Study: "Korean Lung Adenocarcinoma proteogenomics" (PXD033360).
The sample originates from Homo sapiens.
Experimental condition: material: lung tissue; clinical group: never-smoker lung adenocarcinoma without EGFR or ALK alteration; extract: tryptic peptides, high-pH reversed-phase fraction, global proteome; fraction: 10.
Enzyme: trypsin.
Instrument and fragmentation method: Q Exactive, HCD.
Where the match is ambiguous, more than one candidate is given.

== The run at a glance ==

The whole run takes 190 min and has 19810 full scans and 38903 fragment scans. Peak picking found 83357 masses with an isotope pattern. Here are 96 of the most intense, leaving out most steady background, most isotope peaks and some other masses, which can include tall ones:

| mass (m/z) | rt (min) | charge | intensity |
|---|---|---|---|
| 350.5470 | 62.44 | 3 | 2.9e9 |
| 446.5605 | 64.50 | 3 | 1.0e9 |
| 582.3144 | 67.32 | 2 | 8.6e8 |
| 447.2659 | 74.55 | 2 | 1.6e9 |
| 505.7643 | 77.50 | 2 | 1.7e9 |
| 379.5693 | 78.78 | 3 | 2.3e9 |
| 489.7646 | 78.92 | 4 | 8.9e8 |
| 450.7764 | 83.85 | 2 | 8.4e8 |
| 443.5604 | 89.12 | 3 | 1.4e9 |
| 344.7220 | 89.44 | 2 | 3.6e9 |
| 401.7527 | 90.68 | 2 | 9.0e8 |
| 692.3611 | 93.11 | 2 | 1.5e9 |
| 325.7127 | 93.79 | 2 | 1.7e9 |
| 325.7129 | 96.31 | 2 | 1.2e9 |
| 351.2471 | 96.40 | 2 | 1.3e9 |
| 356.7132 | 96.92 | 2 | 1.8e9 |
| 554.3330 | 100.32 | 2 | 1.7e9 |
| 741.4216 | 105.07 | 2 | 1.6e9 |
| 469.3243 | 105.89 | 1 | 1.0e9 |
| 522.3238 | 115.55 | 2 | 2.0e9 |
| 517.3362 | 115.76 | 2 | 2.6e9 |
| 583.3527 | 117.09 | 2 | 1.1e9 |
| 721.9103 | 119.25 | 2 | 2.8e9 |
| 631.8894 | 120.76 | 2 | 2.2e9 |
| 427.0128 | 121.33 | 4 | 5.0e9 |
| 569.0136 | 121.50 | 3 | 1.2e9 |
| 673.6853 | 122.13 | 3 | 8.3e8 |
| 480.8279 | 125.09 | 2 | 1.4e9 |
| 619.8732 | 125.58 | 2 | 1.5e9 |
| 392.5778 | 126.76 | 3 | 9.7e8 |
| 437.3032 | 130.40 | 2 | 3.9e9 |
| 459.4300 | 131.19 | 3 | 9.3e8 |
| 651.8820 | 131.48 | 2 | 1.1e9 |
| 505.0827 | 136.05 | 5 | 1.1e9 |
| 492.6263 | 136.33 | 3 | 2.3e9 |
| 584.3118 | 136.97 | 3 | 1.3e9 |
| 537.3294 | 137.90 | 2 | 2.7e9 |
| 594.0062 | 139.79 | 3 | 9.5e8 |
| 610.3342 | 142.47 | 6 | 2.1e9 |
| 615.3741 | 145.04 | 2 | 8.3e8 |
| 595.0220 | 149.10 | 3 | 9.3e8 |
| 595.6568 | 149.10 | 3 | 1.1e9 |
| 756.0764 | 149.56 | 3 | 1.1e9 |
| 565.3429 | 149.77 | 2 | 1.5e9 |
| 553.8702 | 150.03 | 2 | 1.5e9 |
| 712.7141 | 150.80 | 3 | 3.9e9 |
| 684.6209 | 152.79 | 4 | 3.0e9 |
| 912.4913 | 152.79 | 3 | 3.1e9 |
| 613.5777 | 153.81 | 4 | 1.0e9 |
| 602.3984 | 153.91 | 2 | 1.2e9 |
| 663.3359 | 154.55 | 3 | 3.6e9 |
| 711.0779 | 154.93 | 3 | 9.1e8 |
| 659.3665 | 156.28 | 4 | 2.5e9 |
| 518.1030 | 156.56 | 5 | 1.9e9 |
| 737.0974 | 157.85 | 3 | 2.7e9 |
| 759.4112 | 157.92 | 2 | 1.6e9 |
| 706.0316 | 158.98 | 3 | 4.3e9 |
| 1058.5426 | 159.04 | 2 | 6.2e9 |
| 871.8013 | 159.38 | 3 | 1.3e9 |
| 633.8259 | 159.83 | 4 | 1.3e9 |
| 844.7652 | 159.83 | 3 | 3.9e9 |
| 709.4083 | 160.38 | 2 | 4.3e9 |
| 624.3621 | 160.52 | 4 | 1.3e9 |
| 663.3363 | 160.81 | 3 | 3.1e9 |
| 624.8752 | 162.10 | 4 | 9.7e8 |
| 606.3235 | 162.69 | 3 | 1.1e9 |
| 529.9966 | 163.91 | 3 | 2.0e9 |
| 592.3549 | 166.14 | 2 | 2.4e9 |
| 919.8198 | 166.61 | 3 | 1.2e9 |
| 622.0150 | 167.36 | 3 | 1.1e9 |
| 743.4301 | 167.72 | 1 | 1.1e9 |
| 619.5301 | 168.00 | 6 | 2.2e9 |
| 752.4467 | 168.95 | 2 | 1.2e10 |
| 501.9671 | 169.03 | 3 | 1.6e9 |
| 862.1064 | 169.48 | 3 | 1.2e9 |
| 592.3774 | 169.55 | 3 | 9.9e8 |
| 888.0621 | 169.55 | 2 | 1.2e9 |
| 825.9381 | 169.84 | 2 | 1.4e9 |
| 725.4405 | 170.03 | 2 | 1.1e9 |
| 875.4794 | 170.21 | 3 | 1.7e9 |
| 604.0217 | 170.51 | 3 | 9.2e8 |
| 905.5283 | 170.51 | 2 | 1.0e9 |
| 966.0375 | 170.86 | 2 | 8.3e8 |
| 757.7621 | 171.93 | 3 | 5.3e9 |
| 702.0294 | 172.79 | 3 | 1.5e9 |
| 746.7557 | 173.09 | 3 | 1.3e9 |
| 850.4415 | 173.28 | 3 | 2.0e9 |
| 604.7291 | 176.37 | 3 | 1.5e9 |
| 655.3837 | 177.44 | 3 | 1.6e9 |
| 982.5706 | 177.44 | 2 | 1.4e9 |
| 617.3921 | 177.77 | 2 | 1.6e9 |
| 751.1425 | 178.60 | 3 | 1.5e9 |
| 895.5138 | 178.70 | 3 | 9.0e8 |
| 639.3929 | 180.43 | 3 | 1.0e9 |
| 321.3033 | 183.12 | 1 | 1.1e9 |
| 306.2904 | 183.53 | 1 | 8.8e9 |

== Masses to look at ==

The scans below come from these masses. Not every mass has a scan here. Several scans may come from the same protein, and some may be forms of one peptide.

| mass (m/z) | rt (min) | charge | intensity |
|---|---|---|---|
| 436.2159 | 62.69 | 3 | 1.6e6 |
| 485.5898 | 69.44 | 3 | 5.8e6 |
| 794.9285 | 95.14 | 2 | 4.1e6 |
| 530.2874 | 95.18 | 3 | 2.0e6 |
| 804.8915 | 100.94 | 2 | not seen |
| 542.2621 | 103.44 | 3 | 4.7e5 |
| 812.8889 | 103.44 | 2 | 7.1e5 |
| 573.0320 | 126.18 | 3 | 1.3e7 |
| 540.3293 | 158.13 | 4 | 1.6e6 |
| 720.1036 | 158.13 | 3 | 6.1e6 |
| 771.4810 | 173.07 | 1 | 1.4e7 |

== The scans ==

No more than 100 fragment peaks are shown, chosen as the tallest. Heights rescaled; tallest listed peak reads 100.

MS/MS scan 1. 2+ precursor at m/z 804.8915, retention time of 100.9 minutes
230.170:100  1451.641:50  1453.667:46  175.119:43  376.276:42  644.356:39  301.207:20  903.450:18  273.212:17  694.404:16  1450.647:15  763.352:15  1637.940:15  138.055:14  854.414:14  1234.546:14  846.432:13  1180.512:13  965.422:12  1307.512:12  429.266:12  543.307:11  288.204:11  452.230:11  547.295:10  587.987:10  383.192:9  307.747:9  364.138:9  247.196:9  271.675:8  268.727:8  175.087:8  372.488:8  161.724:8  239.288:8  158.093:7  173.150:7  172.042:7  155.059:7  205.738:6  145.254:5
Assigned peaks: y(1) at 175.119, y(2) at 288.204, y(7) at 763.352, y(8) at 965.422, y(10) at 1180.512, b(1) at 301.207, b(2) at 429.266, b(3) at 543.307, b(4) at 644.356, b(5) at 846.432, b(6) at 903.450, b(9) at 1234.546, y(1)-NH3 at 158.093, a(1) at 273.212, tag ion at 230.170
Top candidate: (tmt)-AQNTW(ox)GC(cam)GNSLR, probability 0.90
Protein: Prelamin-A/C (LMNA, P02545)

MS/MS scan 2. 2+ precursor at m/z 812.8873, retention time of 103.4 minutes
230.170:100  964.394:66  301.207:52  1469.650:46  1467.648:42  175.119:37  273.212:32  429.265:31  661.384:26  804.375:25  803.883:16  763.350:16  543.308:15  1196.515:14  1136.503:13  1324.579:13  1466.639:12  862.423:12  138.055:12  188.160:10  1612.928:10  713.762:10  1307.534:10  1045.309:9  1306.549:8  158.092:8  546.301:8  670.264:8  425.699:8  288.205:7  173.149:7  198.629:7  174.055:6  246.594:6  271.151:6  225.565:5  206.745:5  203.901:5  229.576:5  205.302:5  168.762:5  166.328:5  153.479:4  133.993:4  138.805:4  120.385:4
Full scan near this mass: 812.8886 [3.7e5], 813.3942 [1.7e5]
Relative to scan 1, this peptide measures about 15.99 Da heavier. Recurring here: that scan's b(1), b(2), b(3), y(1), y(2) and y(7). Moved by the same mass: that scan's b(5) to 862.423, y(10) to 1196.515.
Assigned peaks: y(1) at 175.119, y(2) at 288.205, y(5) at 546.301, y(7) at 763.350, y(10) at 1196.515, y(11) at 1324.579, b(1) at 301.207, b(2) at 429.265, b(3) at 543.308, b(5) at 862.423, b(8) at 1136.503, y(1)-NH3 at 158.092, y(8)-NH3 at 964.394, y(11)-H2O at 1306.549, y(11)-NH3 at 1307.534, a(1) at 273.212, prec-H2O 2+ at 803.883, prec-NH3 2+ at 804.375, tag ion at 230.170
Top candidate: (tmt)-AQNTW(diox)GC(cam)GNSLR, probability 0.90
Protein: Prelamin-A/C (LMNA, P02545)

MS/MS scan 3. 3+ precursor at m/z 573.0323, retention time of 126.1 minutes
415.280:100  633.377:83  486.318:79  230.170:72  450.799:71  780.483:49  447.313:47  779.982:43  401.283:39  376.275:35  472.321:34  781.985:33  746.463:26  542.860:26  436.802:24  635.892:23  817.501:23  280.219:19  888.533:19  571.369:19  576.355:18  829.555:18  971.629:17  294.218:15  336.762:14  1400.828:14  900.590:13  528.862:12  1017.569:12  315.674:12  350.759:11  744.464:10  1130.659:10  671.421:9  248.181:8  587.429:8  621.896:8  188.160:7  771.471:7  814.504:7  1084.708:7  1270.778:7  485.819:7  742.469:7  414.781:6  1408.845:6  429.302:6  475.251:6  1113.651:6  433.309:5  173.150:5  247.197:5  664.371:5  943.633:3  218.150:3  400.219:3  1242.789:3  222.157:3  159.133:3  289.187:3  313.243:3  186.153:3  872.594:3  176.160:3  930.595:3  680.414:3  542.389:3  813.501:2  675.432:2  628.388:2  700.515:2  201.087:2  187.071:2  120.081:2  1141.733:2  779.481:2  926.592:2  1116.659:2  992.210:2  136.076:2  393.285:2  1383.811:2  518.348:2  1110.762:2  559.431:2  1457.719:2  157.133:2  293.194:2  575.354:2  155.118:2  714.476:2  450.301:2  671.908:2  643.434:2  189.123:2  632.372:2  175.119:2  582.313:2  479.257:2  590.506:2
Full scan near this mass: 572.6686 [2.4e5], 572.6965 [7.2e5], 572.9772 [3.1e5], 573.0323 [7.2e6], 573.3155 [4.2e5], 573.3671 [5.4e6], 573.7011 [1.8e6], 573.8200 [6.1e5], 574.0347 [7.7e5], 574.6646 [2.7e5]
Assigned peaks: y(1) at 376.275, y(2) at 447.313, y(3) at 576.355, y(4) at 633.377, y(5) at 746.463, y(6) at 817.501, y(7) at 888.533, y(8) at 1017.569, y(9) at 1130.659, b(1) at 587.429, b(1) 2+ at 294.218, b(2) at 700.515, b(2) 2+ at 350.759, b(3) at 829.555, b(3) 2+ at 415.280, b(4) at 900.590, b(4) 2+ at 450.799, b(5) at 971.629, b(5) 2+ at 486.318, b(6) at 1084.708, b(6) 2+ at 542.860, b(7) at 1141.733, b(7) 2+ at 571.369, b(8) at 1270.778, b(8) 2+ at 635.892, y(2)-H2O at 429.302, a(1) at 559.431, a(4) at 872.594, a(5) at 943.633, a(8) at 1242.789, internal GE at 187.071, internal EA at 201.087, tag ion at 230.170
Top candidate: (tmt)-K(tmt)LEAALGEAK(tmt), probability 0.99
Protein: Prelamin-A/C (LMNA, P02545)

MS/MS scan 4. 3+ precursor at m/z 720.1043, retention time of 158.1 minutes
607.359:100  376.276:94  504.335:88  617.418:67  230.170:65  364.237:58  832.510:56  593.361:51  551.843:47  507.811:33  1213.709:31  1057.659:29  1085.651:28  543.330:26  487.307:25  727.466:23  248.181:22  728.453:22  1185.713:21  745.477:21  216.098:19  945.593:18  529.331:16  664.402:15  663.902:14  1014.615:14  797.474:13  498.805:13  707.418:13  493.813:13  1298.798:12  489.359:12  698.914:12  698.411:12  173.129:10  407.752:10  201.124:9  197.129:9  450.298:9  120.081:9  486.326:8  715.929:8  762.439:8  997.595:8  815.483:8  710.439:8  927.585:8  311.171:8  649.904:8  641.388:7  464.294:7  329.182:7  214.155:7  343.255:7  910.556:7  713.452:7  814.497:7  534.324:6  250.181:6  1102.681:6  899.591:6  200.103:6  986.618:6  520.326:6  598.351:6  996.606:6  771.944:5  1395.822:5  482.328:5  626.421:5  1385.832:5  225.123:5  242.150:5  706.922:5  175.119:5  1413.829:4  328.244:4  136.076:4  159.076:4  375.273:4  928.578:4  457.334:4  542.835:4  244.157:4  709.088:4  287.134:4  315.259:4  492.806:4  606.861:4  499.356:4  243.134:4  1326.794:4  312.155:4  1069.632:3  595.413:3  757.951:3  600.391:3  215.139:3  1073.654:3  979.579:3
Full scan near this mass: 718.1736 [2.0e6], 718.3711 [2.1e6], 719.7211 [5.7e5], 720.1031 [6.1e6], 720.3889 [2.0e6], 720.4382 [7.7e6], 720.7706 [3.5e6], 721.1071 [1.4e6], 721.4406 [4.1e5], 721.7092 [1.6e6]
Assigned peaks: y(1) at 376.276, y(2) at 504.335, y(3) at 617.418, y(4) at 745.477, y(5) at 832.510, y(6) at 945.593, y(7) at 1073.654, b(1) at 343.255, b(2) at 499.356, b(2) 2+ at 250.181, b(4) at 727.466, b(4) 2+ at 364.237, b(5) at 814.497, b(5) 2+ at 407.752, b(6) at 927.585, b(6) 2+ at 464.294, b(7) at 1014.615, b(7) 2+ at 507.811, b(8) at 1085.651, b(8) 2+ at 543.330, b(9) at 1213.709, b(9) 2+ at 607.359, b(10) at 1326.794, b(10) 2+ at 663.902, b(11) at 1413.829, b(11) 2+ at 707.418, y(2)-H2O at 486.326, y(2)-NH3 at 487.307, y(2)-NH3 2+ at 244.157, y(3)-NH3 at 600.391, y(4)-NH3 at 728.453, y(5)-NH3 at 815.483, b(2)-NH3 at 482.328, b(3)-NH3 at 595.413, b(4)-NH3 at 710.439, b(5)-NH3 at 797.474, b(6)-NH3 at 910.556, b(7)-H2O at 996.606, b(7)-NH3 at 997.595, b(7)-H2O 2+ at 498.805, b(8)-H2O 2+ at 534.324, b(9)-H2O 2+ at 598.351, b(11)-H2O at 1395.822, b(11)-H2O 2+ at 698.411, b(12)-H2O 2+ at 762.439, a(1) at 315.259, a(6) at 899.591, a(7) at 986.618, a(8) at 1057.659, a(9) at 1185.713, a(10) at 1298.798, a(11) at 1385.832, internal SA at 159.076, internal SL-CO at 173.129, internal AQ at 200.103, internal SL at 201.124, internal QL-CO at 214.155, internal SQ at 216.098, internal QL at 242.150, internal SAQ at 287.134, internal QLS-H2O at 311.171, internal QLS at 329.182, tag ion at 230.170, b(10) 2+ 13C at 664.402, b(11)-H2O 2+ 13C at 698.914
Top candidate: (tmt)-IRIDSLSAQLSQLQK(tmt), probability 0.99
Protein: Prelamin-A/C (LMNA, P02545)

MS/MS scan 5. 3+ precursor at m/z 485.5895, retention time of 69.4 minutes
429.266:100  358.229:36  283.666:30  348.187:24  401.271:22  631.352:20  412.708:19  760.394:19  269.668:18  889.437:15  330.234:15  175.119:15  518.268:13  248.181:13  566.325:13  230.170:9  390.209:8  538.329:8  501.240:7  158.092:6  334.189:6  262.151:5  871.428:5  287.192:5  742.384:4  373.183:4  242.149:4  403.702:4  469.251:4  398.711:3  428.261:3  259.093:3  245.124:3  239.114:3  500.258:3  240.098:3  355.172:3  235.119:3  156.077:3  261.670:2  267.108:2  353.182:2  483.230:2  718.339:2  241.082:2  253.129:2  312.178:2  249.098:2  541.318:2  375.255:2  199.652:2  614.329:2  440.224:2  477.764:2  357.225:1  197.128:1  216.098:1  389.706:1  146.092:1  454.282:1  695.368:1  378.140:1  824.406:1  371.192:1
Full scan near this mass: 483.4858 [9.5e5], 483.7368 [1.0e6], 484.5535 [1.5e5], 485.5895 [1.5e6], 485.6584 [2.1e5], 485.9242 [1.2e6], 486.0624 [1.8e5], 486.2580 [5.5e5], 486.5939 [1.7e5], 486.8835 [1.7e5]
Assigned peaks: y(1) at 175.119, y(2) at 262.151, y(3) at 390.209, y(4) at 518.268, y(5) at 631.352, y(6) at 760.394, y(7) at 889.437, b(1) at 287.192, b(2) at 358.229, b(3) at 429.266, b(4) at 566.325, b(4) 2+ at 283.666, b(5) at 695.368, b(5) 2+ at 348.187, b(6) at 824.406, b(6) 2+ at 412.708, b(7) 2+ at 469.251, y(1)-NH3 at 158.092, y(2)-NH3 at 245.124, y(3)-NH3 at 373.183, y(4)-H2O at 500.258, y(4)-NH3 at 501.240, y(5)-NH3 at 614.329, y(6)-H2O at 742.384, y(7)-H2O at 871.428, b(6)-H2O 2+ at 403.702, a(2) at 330.234, a(3) at 401.271, a(4) at 538.329, internal QS at 216.098, internal HE-CO at 239.114, internal EE-H2O at 241.082, internal LQ at 242.149, internal HE-H2O at 249.098, internal EE at 259.093, internal HE at 267.108, internal ELQ-H2O at 353.182, internal ELQ at 371.192, tag ion at 230.170
Top candidate: (tmt)-GAAHEELQQSR, probability 0.99
Protein: Prelamin-A/C (LMNA, P02545)

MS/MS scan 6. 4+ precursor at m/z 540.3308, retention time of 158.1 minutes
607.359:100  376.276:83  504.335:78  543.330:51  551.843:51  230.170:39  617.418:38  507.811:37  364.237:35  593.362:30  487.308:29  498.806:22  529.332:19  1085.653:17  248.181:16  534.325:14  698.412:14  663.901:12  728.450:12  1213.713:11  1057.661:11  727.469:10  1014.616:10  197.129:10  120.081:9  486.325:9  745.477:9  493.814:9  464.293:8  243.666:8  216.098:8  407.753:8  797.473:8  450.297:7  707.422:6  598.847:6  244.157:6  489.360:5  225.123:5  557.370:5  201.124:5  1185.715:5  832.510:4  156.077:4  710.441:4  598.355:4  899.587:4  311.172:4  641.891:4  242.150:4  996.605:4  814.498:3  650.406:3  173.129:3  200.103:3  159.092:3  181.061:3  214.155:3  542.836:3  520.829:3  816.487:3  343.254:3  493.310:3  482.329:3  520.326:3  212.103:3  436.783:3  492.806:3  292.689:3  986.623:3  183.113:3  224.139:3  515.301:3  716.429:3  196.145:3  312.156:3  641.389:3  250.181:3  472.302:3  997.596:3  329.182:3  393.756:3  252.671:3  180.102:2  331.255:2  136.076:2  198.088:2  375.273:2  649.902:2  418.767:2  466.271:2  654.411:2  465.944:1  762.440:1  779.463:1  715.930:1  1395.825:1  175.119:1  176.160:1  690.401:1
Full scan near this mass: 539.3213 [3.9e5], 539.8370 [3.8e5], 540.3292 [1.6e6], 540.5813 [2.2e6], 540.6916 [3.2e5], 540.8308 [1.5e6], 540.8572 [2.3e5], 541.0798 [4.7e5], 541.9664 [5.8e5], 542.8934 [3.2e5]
Same neutral mass as scan 4, in a different charge state and at about the same time. Shared peaks include scan 4's b(9) 2+, b(10) 2+, b(11) 2+, y(1), y(2), y(3), y(4) and y(5).
Assigned peaks: y(1) at 376.276, y(2) at 504.335, y(2) 2+ at 252.671, y(3) at 617.418, y(4) at 745.477, y(5) at 832.510, y(11) 2+ at 716.429, b(1) at 343.254, b(2) 2+ at 250.181, b(4) at 727.469, b(4) 2+ at 364.237, b(5) at 814.498, b(5) 2+ at 407.753, b(6) 2+ at 464.293, b(7) at 1014.616, b(7) 2+ at 507.811, b(8) at 1085.653, b(8) 2+ at 543.330, b(9) at 1213.713, b(9) 2+ at 607.359, b(10) 2+ at 663.901, b(11) 2+ at 707.422, y(2)-H2O at 486.325, y(2)-NH3 at 487.308, y(2)-NH3 2+ at 244.157, y(4)-NH3 at 728.450, b(2)-NH3 at 482.329, b(4)-NH3 at 710.441, b(5)-NH3 at 797.473, b(7)-H2O at 996.605, b(7)-NH3 at 997.596, b(7)-H2O 2+ at 498.806, b(8)-H2O 2+ at 534.325, b(9)-H2O 2+ at 598.355, b(9)-NH3 2+ at 598.847, b(11)-H2O at 1395.825, b(11)-H2O 2+ at 698.412, b(12)-H2O 2+ at 762.440, a(7) at 986.623, a(8) at 1057.661, a(9) at 1185.715, internal SL-CO at 173.129, internal SL-H2O at 183.113, internal SQ-H2O at 198.088, internal AQ at 200.103, internal SL at 201.124, internal QL-CO at 214.155, internal SQ at 216.098, internal QL at 242.150, internal QLS-H2O at 311.172, internal QLS at 329.182, tag ion at 230.170
Top candidate: (tmt)-IRIDSLSAQLSQLQK(tmt), probability 0.99
Protein: Prelamin-A/C (LMNA, P02545)

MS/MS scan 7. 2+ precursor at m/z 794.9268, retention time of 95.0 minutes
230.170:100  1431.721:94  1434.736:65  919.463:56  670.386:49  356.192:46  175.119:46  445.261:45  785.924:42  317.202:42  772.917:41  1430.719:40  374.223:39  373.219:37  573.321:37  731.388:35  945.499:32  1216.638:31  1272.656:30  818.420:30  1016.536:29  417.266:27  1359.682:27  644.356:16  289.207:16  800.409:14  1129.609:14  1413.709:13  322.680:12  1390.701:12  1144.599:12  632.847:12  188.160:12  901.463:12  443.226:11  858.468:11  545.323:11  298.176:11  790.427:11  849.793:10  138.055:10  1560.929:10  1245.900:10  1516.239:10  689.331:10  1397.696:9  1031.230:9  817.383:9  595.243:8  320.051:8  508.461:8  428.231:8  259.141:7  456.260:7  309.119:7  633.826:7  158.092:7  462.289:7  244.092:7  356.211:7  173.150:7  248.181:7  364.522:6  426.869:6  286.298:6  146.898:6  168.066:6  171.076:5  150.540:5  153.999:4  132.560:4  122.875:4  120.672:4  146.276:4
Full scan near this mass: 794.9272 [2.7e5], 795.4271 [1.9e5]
Assigned peaks: y(1) at 175.119, y(3) at 373.219, y(6) at 670.386, y(8) at 858.468, y(9) at 945.499, y(11) at 1144.599, y(13) at 1272.656, b(1) at 317.202, b(2) at 374.223, b(3) at 445.261, b(4) at 573.321, b(5) at 644.356, b(6) at 731.388, b(7) at 818.420, b(8) at 919.463, b(10) at 1129.609, b(11) at 1216.638, y(1)-NH3 at 158.092, y(2)-NH3 at 259.141, y(3)-NH3 at 356.192, y(4)-NH3 at 443.226, b(2)-H2O at 356.211, b(7)-H2O at 800.409, b(8)-H2O at 901.463, a(1) at 289.207, a(3) at 417.266, a(4) at 545.323, a(7) at 790.427, prec-H2O 2+ at 785.924, internal PLS at 298.176, tag ion at 230.170
Top candidate: (tmt)-SGAQASSTPLSPTR, probability 0.99
Protein: Prelamin-A/C (LMNA, P02545)

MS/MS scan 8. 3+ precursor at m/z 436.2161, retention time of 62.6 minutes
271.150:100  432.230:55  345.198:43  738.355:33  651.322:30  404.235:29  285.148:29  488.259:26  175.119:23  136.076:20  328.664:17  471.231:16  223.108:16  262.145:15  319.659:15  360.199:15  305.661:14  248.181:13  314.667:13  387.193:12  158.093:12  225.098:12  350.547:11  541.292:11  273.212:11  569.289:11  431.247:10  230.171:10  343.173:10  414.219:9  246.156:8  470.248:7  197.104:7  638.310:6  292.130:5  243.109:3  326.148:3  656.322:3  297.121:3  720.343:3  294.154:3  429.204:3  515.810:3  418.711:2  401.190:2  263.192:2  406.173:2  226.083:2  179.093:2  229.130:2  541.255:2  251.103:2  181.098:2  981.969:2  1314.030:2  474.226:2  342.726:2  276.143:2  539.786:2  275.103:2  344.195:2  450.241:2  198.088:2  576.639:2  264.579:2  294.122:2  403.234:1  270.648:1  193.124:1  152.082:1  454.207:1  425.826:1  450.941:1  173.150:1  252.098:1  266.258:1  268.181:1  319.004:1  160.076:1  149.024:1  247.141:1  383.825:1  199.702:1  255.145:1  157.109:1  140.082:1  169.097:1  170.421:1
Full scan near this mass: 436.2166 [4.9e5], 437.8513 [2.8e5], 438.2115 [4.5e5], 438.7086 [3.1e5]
Assigned peaks: y(1) at 175.119, y(2) at 246.156, y(3) at 360.199, y(4) at 488.259, y(5) at 651.322, y(6) at 738.355, b(1) at 345.198, b(2) at 432.230, b(3) at 569.289, b(3) 2+ at 285.148, b(4) at 656.322, b(4) 2+ at 328.664, b(6) 2+ at 474.226, y(1)-H2O at 157.109, y(1)-NH3 at 158.093, y(2)-NH3 at 229.130, y(3)-NH3 at 343.173, y(4)-H2O at 470.248, y(4)-NH3 at 471.231, y(6)-H2O at 720.343, y(7)-H2O 2+ at 429.204, b(2)-H2O at 414.219, b(3)-H2O 2+ at 276.143, b(4)-H2O at 638.310, b(4)-H2O 2+ at 319.659, b(5)-H2O 2+ at 401.190, a(2) at 404.235, a(3) at 541.292, internal SH-CO at 197.104, internal SY-CO at 223.108, internal SH at 225.098, internal QN at 243.109, internal SY at 251.103, internal YQ at 292.130, internal YQN at 406.173, immonium Y at 136.076, tag ion at 230.171
Top candidate: (tmt)-DSHSYQNAR, probability 0.99
Protein: Integrin alpha-11 (ITGA11, Q9UKX5)

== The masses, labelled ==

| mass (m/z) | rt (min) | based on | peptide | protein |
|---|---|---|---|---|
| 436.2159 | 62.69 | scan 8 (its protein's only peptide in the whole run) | (tmt)-DSHSYQNAR | ITGA11 (rests on one peptide) |
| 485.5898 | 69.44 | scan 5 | (tmt)-GAAHEELQQSR | LMNA |
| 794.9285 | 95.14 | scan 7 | (tmt)-SGAQASSTPLSPTR | LMNA |
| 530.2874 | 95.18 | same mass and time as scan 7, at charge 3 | (tmt)-SGAQASSTPLSPTR | LMNA |
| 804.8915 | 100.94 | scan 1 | (tmt)-AQNTW(ox)GC(cam)GNSLR | LMNA |
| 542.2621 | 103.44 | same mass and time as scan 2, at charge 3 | (tmt)-AQNTW(diox)GC(cam)GNSLR | LMNA |
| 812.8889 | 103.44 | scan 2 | (tmt)-AQNTW(diox)GC(cam)GNSLR | LMNA |
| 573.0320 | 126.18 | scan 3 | (tmt)-K(tmt)LEAALGEAK(tmt) | LMNA |
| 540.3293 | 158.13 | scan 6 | (tmt)-IRIDSLSAQLSQLQK(tmt) | LMNA |
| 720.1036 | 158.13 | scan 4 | (tmt)-IRIDSLSAQLSQLQK(tmt) | LMNA |
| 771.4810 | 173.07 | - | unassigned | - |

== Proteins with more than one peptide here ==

- Scans 1, 2, 3, 4, 5, 6 and 7: 5 peptides of Prelamin-A/C (LMNA, P02545). These scans cover residues 12-25, 171-180, 286-311 and 516-527 of its 664 residues.